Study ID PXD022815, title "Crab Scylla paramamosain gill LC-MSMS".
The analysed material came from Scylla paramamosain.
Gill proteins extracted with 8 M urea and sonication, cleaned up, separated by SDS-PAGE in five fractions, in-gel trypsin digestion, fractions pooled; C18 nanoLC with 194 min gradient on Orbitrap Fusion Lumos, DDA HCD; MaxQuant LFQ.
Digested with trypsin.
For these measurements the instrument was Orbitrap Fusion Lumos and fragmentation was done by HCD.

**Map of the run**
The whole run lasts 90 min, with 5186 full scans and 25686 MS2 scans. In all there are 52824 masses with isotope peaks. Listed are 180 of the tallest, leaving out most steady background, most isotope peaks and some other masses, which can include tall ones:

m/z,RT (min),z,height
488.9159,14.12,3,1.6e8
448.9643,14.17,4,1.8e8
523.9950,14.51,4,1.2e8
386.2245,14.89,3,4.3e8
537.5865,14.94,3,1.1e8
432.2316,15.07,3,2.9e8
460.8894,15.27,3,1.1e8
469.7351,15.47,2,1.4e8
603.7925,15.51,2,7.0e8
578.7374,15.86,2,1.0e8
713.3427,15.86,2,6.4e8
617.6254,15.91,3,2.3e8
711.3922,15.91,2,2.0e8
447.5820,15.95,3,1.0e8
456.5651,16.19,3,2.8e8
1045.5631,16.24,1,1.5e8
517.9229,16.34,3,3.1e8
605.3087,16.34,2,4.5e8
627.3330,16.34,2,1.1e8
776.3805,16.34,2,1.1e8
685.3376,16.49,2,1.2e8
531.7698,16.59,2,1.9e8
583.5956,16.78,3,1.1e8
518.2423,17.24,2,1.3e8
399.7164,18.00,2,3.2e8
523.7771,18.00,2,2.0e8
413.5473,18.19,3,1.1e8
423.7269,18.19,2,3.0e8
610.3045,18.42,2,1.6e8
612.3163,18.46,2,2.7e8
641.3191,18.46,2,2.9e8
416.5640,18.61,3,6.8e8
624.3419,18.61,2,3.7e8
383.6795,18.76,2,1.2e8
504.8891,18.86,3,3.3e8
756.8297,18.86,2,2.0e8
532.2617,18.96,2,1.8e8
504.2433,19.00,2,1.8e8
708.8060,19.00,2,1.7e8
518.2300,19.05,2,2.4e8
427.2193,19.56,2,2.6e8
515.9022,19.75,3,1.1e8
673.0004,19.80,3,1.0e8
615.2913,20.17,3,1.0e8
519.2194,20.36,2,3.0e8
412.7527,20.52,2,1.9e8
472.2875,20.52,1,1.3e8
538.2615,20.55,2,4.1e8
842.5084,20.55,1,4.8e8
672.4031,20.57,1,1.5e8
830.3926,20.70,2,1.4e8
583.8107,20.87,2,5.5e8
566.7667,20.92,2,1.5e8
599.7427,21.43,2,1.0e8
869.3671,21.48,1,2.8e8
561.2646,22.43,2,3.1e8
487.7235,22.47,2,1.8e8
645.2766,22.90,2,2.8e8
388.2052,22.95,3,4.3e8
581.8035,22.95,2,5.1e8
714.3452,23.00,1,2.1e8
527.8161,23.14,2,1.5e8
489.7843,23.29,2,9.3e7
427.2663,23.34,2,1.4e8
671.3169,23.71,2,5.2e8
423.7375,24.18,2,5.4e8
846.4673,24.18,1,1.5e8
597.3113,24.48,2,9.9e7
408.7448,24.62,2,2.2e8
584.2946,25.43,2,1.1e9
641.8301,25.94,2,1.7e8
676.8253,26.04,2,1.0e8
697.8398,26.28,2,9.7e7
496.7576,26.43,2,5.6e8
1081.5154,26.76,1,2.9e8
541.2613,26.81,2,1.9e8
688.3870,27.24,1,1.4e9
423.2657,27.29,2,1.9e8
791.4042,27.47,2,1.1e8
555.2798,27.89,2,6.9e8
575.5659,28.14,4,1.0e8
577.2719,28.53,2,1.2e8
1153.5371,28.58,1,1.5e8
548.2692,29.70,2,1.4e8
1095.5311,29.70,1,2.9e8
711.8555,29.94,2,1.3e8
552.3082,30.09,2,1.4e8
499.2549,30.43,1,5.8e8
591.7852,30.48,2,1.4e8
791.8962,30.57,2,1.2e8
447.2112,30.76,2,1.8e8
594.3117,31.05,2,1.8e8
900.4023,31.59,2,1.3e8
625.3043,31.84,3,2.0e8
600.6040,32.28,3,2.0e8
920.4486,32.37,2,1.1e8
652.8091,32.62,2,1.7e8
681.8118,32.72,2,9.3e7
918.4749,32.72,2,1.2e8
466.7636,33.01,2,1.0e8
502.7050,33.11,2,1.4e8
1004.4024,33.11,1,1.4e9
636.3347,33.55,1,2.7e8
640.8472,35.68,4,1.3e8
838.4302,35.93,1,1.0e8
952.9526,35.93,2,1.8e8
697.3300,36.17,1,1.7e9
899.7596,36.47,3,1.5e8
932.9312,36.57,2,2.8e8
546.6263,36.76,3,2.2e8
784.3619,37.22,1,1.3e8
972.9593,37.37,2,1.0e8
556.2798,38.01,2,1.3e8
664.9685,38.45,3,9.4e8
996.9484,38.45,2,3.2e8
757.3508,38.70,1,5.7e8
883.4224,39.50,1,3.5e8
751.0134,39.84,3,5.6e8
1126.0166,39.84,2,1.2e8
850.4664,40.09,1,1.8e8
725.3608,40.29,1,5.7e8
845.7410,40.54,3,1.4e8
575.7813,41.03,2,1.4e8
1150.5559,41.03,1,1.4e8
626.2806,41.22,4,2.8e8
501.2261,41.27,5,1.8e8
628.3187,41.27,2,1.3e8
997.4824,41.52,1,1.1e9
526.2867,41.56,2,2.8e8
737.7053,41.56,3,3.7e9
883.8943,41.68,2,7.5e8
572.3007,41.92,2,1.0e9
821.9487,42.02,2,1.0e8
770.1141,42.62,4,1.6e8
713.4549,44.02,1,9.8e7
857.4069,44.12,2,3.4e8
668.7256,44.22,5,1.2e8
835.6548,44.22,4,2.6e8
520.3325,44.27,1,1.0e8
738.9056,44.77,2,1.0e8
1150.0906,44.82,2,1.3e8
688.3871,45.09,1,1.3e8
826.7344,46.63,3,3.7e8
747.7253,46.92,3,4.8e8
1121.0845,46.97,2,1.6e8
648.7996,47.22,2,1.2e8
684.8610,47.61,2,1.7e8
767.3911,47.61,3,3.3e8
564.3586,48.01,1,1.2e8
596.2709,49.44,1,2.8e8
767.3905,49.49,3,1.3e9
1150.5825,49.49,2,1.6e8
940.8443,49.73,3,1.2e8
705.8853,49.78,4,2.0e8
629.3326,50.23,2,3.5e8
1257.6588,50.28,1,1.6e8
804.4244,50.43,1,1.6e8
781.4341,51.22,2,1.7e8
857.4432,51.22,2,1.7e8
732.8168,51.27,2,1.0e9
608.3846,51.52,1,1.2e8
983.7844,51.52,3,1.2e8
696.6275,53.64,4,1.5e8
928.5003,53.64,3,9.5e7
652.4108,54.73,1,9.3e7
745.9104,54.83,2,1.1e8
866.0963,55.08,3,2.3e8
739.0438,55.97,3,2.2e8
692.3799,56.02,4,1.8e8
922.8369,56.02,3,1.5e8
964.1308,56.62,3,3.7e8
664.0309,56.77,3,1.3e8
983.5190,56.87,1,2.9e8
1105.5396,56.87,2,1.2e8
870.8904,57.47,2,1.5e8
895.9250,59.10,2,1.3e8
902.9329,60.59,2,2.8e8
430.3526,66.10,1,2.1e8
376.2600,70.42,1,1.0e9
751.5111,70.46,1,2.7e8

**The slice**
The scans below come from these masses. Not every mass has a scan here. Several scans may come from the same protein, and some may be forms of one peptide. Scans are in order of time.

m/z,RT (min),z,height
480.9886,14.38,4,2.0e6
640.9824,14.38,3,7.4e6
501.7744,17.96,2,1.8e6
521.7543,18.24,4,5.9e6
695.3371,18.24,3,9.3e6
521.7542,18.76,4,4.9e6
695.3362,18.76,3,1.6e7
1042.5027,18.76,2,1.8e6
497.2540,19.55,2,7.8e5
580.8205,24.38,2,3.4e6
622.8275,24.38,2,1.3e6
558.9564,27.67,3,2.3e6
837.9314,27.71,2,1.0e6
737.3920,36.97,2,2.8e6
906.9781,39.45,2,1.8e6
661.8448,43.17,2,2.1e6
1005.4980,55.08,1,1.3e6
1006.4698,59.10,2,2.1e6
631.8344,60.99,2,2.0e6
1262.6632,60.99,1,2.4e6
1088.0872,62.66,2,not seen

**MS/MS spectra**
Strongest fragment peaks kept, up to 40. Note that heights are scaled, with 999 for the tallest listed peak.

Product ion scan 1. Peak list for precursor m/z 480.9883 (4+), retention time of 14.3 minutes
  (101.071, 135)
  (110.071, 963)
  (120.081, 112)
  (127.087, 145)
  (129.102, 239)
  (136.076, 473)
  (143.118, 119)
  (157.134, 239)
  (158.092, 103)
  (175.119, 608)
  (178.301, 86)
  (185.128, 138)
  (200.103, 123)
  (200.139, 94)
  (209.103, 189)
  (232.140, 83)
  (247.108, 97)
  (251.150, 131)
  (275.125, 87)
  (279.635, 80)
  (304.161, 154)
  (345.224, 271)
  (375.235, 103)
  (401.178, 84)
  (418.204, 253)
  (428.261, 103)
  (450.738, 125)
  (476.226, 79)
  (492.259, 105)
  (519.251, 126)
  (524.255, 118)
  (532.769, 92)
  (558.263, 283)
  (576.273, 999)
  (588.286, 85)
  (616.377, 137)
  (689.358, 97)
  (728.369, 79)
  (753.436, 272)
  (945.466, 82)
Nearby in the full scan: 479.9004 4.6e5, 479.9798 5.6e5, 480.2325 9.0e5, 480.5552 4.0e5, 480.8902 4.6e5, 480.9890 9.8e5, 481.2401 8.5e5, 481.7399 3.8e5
Labelled peaks: 101.071 imm(Q), 110.071 imm(H), 157.134 a2, 158.092 y1-NH3, 175.119 y1, 185.128 b2, 200.103 AQ internal, 209.103 HA internal, 251.150 LH internal, 275.125 HH internal, 279.635 y5-H2O 2+, 304.161 y2, 401.178 y3-NH3, 418.204 y3, 450.738 b8 2+, 519.251 y4, 524.255 b9 2+, 558.263 y5-H2O, 576.273 y5, 588.286 b10 2+, 689.358 y6, 728.369 y7-H2O
Best hit: LAQELHHAM[+15.9949]QGIGTNER, probability 99%

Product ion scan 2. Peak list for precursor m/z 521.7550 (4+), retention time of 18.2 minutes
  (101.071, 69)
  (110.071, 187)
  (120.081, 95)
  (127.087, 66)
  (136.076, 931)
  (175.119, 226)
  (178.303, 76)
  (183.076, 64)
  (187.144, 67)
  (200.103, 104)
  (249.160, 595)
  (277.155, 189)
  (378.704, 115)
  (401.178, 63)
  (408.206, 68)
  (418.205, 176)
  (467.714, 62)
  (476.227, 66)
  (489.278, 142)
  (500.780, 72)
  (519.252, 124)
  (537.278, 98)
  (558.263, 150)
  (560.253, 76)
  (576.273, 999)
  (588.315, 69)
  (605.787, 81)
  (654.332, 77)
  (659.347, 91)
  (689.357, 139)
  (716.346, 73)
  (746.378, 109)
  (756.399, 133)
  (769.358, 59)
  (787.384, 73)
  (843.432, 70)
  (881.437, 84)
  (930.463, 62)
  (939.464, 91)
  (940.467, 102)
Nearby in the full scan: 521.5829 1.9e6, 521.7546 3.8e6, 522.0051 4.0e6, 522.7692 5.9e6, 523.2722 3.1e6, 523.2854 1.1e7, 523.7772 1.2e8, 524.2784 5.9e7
Relative to scan 1, this peptide measures about 163.07 Da heavier. The peaks in common include that scan's y1, y3, y4, y5 and y6. Moved by the same mass, divided by the ion's charge: scan 1's b9 2+ to 605.787 (b10 2+ here).
Labelled peaks: 101.071 imm(Q), 110.071 imm(H), 136.076 imm(Y), 175.119 y1, 200.103 AQ internal, 249.160 a2, 277.155 b2, 401.178 y3-NH3, 418.205 y3, 519.252 y4, 558.263 y5-H2O, 576.273 y5, 605.787 b10 2+, 689.357 y6, 746.378 y7
Best hit: YLAQELHHAM[+15.9949]QGIGTNER, probability 90%

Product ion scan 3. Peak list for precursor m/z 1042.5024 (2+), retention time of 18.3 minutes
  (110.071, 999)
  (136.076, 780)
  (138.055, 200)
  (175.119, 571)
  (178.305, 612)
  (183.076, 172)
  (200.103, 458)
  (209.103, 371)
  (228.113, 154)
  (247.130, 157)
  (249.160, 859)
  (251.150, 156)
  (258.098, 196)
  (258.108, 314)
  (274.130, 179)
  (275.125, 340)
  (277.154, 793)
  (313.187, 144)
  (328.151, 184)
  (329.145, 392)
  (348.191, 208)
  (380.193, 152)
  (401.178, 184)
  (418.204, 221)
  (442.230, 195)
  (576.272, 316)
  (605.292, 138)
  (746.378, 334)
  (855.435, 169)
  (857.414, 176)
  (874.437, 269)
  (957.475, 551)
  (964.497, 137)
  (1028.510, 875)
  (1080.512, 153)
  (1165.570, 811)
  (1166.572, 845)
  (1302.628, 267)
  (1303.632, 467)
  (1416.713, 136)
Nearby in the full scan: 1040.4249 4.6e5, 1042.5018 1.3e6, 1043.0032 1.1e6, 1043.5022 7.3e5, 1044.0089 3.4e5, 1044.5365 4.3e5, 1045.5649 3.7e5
Same neutral mass as scan 2, at another charge and at about the same time. The peaks in common include scan 2's b2, y1, y3, y5 and y7.
Labelled peaks: 110.071 imm(H), 136.076 imm(Y), 175.119 y1, 200.103 AQ internal, 209.103 HA internal, 247.130 HH-CO internal, 249.160 a2, 251.150 LH internal, 258.108 QE internal, 275.125 HH internal, 277.154 b2, 313.187 LAQ internal, 329.145 AQE internal, 348.191 b3, 380.193 ELH internal, 401.178 y3-NH3, 418.204 y3, 442.230 LAQE internal, 576.272 y5, 605.292 b5, 746.378 y7, 855.435 b7, 857.414 y8-NH3, 874.437 y8, 957.475 y9-CH4SO, 1028.510 y10-CH4SO, 1165.570 y11-CH4SO, 1166.572 y11-CH4SO M+1, 1302.628 y12-CH4SO
Best hit: YLAQELHHAM[+15.9949]QGIGTNER, probability 99%

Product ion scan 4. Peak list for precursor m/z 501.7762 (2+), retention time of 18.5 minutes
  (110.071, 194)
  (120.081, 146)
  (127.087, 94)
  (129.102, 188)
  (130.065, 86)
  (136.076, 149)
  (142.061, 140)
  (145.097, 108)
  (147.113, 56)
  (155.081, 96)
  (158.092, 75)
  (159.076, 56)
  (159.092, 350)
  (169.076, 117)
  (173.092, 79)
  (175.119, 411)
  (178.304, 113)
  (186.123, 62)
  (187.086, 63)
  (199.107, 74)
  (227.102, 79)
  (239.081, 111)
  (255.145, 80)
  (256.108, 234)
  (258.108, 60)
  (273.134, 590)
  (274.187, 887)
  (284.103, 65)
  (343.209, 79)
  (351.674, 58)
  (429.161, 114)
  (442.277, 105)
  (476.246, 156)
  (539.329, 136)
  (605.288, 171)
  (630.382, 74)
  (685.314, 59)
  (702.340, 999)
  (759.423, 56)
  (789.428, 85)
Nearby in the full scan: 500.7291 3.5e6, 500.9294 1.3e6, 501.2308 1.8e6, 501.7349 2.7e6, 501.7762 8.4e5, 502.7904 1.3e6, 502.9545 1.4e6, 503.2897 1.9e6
Labelled peaks: 129.102 y1-H2O, 145.097 a2, 147.113 y1, 155.081 b2-H2O, 173.092 b2, 630.382 y6, 759.423 y7
Best hit: ATAEGEALLK, probability 80%

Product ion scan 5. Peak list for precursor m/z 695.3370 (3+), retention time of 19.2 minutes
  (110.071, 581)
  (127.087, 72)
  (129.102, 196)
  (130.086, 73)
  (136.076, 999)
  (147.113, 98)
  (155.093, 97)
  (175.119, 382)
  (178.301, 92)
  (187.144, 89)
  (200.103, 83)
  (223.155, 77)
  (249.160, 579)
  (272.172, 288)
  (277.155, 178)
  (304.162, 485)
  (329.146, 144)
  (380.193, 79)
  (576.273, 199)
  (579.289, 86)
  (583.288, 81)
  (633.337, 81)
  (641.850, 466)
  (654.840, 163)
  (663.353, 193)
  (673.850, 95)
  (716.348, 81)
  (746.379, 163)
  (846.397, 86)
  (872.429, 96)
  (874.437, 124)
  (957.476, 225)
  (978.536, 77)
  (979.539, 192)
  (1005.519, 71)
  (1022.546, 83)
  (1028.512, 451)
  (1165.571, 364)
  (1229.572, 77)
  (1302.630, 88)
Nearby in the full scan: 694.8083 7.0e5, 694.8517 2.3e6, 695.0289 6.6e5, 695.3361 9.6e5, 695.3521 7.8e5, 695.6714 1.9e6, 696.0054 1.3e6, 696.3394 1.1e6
The same neutral mass as scan 3, at another charge. The peaks in common include that scan's b2, y1, y5, y7 and y8.
Labelled peaks: 110.071 imm(H), 136.076 imm(Y), 175.119 y1, 200.103 AQ internal, 249.160 a2, 277.155 b2, 304.162 y2, 329.146 AQE internal, 380.193 ELH internal, 576.273 y5, 746.379 y7, 874.437 y8, 957.476 y9-CH4SO, 1028.512 y10-CH4SO, 1165.571 y11-CH4SO, 1229.572 y11, 1302.630 y12-CH4SO
Best hit: YLAQELHHAM[+15.9949]QGIGTNER, probability 90%

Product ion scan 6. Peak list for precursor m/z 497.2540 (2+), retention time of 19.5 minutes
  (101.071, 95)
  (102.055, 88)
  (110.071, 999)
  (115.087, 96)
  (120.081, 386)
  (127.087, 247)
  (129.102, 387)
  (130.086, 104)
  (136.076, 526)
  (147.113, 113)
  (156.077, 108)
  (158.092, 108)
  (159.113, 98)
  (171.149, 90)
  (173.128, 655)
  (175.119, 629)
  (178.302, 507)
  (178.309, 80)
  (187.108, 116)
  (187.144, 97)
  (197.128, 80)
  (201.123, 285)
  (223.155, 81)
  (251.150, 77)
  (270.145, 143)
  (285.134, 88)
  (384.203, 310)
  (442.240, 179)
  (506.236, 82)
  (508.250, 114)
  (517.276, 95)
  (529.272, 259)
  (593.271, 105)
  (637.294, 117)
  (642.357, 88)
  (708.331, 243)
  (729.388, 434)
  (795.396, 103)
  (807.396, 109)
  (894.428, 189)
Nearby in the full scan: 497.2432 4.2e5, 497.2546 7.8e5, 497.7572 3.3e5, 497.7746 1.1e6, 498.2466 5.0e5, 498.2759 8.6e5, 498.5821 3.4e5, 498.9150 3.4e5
Labelled peaks: 102.055 imm(E), 120.081 imm(F), 158.092 y1-NH3, 159.113 a2, 175.119 y1, 187.108 b2, 508.250 y4, 637.294 y5, 708.331 y6, 807.396 y7, 894.428 y8
Best hit: VSVAEEGFR, probability 99%

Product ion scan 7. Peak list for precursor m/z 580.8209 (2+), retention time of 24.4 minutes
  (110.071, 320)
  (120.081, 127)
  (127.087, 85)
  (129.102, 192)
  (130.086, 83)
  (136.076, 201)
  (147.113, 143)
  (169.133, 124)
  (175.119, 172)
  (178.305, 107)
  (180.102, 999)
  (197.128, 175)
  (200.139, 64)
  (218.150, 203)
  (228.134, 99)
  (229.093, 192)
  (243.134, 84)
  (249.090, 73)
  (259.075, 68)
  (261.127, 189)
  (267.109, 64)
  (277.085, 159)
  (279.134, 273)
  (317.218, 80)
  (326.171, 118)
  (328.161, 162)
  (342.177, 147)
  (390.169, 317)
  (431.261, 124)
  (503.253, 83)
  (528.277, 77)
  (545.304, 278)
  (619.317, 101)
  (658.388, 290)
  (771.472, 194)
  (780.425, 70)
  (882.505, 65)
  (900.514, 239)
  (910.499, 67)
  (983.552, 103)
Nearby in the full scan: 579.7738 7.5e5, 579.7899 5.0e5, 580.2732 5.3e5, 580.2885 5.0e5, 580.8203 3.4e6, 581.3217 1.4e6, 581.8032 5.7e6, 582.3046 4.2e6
Labelled peaks: 129.102 y1-H2O, 130.086 y1-NH3, 147.113 y1, 197.128 b2-CH4SO, 261.127 b2, 317.218 y3, 431.261 y4, 780.425 b7-CH4SO, 882.505 y8-H2O, 900.514 y8, 983.552 y9-CH4SO
Best hit: LM[+15.9949]NEILNGIK, probability 80% or LM[+15.9949]ENILNGIK, probability 5%

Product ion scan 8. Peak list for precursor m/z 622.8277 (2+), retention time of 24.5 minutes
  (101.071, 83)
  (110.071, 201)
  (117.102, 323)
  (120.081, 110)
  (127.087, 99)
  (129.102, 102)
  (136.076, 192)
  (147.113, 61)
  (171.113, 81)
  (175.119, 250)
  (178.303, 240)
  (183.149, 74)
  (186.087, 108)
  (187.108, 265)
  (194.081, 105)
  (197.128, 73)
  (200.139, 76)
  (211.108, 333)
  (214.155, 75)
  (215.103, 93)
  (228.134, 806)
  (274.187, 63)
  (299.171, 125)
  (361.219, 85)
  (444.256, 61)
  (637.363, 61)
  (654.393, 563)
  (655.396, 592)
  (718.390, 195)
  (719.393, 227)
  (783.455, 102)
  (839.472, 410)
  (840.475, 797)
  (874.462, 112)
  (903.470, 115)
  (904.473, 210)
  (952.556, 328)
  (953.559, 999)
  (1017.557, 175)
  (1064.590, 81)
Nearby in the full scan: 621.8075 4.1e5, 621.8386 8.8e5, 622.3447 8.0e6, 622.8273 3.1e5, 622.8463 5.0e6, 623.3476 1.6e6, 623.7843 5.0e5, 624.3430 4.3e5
Labelled peaks: nothing assigned
Best hit: no reliable match

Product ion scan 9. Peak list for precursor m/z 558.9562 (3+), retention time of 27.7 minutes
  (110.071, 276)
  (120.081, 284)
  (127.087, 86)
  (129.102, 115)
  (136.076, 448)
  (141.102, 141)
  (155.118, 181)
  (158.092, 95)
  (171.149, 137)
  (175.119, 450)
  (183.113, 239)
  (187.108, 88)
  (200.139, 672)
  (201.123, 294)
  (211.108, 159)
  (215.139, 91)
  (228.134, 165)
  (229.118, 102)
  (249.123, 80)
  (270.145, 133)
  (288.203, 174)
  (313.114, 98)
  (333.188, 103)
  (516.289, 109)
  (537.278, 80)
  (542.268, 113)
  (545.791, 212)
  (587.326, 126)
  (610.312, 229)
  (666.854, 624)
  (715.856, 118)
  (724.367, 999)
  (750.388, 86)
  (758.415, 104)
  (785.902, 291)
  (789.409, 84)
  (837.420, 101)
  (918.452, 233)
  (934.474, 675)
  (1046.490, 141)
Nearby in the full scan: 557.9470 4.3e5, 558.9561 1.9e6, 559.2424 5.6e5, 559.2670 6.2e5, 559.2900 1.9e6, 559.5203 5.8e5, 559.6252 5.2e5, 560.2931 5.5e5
Labelled peaks: 136.076 imm(Y), 158.092 y1-NH3, 175.119 y1, 200.139 a2, 201.123 LD-CO internal, 211.108 b2-NH3, 228.134 b2, 229.118 LD internal, 516.289 y4, 537.278 y9-NH3 2+, 545.791 y9 2+, 587.326 y5, 610.312 y10 2+, 666.854 y11 2+, 715.856 y12-NH3 2+, 724.367 y12 2+, 750.388 y6, 837.420 y7, 934.474 y8
Best hit: NLDIERPSYANLNR, probability 99%

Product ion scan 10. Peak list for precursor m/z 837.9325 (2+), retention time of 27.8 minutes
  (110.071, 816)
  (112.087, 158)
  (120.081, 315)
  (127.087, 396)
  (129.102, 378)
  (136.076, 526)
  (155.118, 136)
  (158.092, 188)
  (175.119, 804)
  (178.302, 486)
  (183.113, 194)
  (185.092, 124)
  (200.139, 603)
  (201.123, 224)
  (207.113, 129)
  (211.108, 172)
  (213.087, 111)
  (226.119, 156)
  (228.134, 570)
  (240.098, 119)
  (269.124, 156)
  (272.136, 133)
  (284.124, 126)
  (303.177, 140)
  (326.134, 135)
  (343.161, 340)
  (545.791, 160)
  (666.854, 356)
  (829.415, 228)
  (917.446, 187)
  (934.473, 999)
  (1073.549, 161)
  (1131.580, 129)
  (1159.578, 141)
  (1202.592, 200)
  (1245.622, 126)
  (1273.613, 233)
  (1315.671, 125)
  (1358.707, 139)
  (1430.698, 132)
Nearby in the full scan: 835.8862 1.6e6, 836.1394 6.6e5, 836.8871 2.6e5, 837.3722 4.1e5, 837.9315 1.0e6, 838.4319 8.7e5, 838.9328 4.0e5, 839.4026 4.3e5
Same neutral mass as scan 9, at another charge and at about the same time. Recurring here: scan 9's b2, y1, y8, y9 2+ and y11 2+.
Labelled peaks: 112.087 imm(R-NH3), 136.076 imm(Y), 158.092 y1-NH3, 175.119 y1, 185.092 PS internal, 200.139 a2, 211.108 b2-NH3, 228.134 b2, 272.136 y2-NH3, 326.134 b3-NH3, 343.161 b3, 545.791 y9 2+, 666.854 y11 2+, 829.415 p-NH3 2+, 917.446 y8-NH3, 934.473 y8, 1073.549 y9-NH3, 1131.580 a10, 1159.578 b10, 1202.592 y10-NH3, 1245.622 a11, 1273.613 b11, 1315.671 y11-NH3, 1430.698 y12-NH3
Best hit: NLDIERPSYANLNR, probability 99%

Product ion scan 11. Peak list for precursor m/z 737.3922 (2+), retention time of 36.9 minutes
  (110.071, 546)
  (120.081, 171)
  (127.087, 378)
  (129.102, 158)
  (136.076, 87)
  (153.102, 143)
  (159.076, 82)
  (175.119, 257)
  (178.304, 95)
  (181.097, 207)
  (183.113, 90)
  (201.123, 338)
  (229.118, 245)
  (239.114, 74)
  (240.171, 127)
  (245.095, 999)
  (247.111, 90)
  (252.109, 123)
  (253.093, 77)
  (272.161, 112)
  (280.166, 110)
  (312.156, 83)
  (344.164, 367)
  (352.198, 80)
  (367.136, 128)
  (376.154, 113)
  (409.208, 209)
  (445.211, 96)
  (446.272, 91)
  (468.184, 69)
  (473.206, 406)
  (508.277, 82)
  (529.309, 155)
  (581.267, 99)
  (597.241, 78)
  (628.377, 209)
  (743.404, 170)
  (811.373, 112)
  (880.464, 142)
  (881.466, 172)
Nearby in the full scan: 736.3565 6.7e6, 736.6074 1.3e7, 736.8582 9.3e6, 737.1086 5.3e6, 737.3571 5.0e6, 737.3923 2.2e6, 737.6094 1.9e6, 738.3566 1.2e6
Labelled peaks: 129.102 y1-H2O, 159.076 b2, 272.161 b3
Best hit: TGLLEGGASAEVELK, probability 60%

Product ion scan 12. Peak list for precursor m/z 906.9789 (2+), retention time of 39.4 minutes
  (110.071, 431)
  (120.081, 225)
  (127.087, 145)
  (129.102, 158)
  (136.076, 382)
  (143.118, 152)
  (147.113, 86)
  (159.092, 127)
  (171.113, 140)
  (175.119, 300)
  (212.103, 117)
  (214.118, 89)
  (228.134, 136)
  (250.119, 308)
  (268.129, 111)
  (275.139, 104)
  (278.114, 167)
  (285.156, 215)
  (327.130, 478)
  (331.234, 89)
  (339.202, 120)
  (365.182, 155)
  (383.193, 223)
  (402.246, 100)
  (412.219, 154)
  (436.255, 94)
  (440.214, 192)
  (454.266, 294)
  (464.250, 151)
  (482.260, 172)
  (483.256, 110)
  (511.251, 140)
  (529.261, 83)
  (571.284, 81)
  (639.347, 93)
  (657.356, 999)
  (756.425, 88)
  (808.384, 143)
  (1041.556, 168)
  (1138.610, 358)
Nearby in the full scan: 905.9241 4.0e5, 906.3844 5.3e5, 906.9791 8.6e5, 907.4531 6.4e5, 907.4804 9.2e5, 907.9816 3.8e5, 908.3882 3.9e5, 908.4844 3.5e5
Labelled peaks: 129.102 a2, 136.076 imm(Y), 147.113 y1, 212.103 PGG internal, 285.156 GIN internal, 327.130 PGGD internal, 331.234 y3, 383.193 PPTS internal, 440.214 PGGDL internal, 482.260 PPTSV internal, 511.251 PGGDLA internal, 639.347 y7-H2O, 657.356 y7, 756.425 y8, 1041.556 y11, 1138.610 y12
Best hit: VGINYQPPTSVPGGDLAK, probability 90%

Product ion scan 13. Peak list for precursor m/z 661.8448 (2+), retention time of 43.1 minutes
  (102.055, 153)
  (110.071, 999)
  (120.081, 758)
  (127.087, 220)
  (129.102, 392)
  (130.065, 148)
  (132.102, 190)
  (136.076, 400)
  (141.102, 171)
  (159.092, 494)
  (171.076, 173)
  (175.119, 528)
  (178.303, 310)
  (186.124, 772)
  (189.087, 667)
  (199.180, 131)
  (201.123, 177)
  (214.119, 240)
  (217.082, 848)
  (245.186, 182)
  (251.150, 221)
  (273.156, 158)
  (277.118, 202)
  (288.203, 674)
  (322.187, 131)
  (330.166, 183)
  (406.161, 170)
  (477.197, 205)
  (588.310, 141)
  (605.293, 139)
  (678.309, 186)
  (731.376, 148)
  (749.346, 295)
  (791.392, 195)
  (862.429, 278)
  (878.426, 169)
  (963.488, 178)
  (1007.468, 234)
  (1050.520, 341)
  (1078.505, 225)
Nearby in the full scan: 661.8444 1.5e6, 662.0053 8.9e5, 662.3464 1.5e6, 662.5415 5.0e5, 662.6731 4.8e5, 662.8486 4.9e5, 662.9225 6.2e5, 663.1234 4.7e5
Labelled peaks: 102.055 imm(E), 120.081 imm(F), 132.102 y1, 189.087 a2, 217.082 b2, 245.186 y2, 273.156 SGK internal, 330.166 b3, 406.161 FEE internal, 477.197 FEEA internal, 731.376 b7-H2O, 878.426 b8, 1007.468 b9, 1078.505 b10
Best hit: SELSGKFEEAIL, probability 99%

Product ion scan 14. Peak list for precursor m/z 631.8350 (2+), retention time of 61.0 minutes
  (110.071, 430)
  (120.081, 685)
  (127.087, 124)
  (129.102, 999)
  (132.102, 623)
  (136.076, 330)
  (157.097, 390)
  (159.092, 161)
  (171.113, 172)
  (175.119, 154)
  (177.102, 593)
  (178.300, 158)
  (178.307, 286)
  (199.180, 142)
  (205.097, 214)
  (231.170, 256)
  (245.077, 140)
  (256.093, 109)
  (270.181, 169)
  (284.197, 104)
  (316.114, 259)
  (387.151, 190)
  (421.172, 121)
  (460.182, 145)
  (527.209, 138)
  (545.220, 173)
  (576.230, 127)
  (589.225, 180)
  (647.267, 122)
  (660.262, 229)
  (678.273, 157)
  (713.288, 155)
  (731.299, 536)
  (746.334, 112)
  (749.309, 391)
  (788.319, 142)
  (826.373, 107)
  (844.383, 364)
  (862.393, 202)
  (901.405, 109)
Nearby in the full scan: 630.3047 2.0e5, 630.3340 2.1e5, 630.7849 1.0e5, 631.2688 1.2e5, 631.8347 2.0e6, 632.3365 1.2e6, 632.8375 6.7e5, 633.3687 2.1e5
Labelled peaks: 120.081 imm(F), 129.102 GV-CO internal, 132.102 y1, 157.097 GV internal, 171.113 IG internal, 177.102 a2, 205.097 b2, 231.170 y2, 245.077 DE internal, 270.181 y3-H2O, 284.197 IIG internal, 316.114 DEA internal, 387.151 DEAA internal, 421.172 FGTD internal, 460.182 b5-H2O, 589.225 b6-H2O, 660.262 b7-H2O, 678.273 b7, 731.299 b8-H2O, 749.309 b8, 844.383 b9-H2O, 862.393 b9
Best hit: GFGTDEAAIIGVL, probability 99%

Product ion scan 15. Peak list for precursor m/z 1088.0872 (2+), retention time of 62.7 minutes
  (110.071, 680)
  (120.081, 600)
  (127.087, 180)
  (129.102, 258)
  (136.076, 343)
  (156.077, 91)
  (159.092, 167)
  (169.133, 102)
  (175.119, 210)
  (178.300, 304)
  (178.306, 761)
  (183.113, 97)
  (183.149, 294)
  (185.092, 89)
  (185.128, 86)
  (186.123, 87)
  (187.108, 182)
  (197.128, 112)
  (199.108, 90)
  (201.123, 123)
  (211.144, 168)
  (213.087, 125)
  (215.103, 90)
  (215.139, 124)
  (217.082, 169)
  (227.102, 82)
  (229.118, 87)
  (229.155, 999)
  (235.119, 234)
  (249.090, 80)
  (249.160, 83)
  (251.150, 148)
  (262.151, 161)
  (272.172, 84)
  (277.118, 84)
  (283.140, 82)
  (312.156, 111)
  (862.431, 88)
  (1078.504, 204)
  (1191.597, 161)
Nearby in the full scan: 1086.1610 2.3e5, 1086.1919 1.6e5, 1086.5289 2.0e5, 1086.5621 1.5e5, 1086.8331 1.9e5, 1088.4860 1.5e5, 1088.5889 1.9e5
Labelled peaks: 120.081 imm(F), 211.144 y2-H2O, 217.082 b2, 229.155 y2, 312.156 b3-H2O, 1078.504 b10, 1191.597 b11
Best hit: SELSGKFEEAILALM[+15.9949]TPLPL, probability 60%

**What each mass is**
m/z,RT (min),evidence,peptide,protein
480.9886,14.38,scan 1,LAQELHHAM[+15.9949]QGIGTNER,Annexin (A0AAW0T7Q6)
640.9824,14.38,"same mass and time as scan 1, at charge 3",LAQELHHAM[+15.9949]QGIGTNER,Annexin (A0AAW0T7Q6)
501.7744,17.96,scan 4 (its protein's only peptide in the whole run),ATAEGEALLK (uncertain),"Uncharacterized protein (A0AAW0U967), if the peptide is right (rests on one peptide)"
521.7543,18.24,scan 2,YLAQELHHAM[+15.9949]QGIGTNER,Annexin (A0AAW0T7Q6)
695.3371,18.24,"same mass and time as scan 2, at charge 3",YLAQELHHAM[+15.9949]QGIGTNER,Annexin (A0AAW0T7Q6)
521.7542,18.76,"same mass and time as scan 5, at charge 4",YLAQELHHAM[+15.9949]QGIGTNER,Annexin (A0AAW0T7Q6)
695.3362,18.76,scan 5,YLAQELHHAM[+15.9949]QGIGTNER,Annexin (A0AAW0T7Q6)
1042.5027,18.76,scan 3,YLAQELHHAM[+15.9949]QGIGTNER,Annexin (A0AAW0T7Q6)
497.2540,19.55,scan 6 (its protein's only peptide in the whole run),VSVAEEGFR,"Phosphate carrier protein, mitochondrial (A0AAW0T008) (rests on one peptide)"
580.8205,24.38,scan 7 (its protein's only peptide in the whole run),LM[+15.9949]NEILNGIK (uncertain),"ABC-type glutathione-S-conjugate transporter (A0AAW0TH50), if the peptide is right (rests on one peptide)"
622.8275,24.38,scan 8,unknown,-
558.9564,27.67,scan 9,NLDIERPSYANLNR,a variant or close relative of Tubulin alpha chain (A0AAW0T2R9)
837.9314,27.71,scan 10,NLDIERPSYANLNR,a variant or close relative of Tubulin alpha chain (A0AAW0T2R9)
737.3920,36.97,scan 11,TGLLEGGASAEVELK (uncertain),"Pyruvate kinase (A0AAW0SXD5), if the peptide is right"
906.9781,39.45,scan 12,VGINYQPPTSVPGGDLAK,a variant or close relative of Tubulin alpha chain (A0AAW0T2R9)
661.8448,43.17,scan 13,SELSGKFEEAIL,Annexin (A0AAW0T7Q6)
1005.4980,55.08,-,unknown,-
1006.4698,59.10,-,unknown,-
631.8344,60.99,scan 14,GFGTDEAAIIGVL,Annexin (A0AAW0T7Q6)
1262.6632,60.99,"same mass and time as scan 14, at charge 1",GFGTDEAAIIGVL,Annexin (A0AAW0T7Q6)
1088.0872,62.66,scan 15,SELSGKFEEAILALM[+15.9949]TPLPL (uncertain),"Annexin (A0AAW0T7Q6), if the peptide is right"

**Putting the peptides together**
- Scans 1, 2, 3, 5, 13 and 14: 4 peptides of Annexin (O3P69_015822, A0AAW0T7Q6). These scans cover residues 258-270, 312-323 and 332-349 of its 558 residues. Scan 15 may belong here too.
- Scans 9, 10 and 12: 2 peptides of Tubulin alpha chain (O3P69_015152, A0AAW0T2R9) or of its close relatives.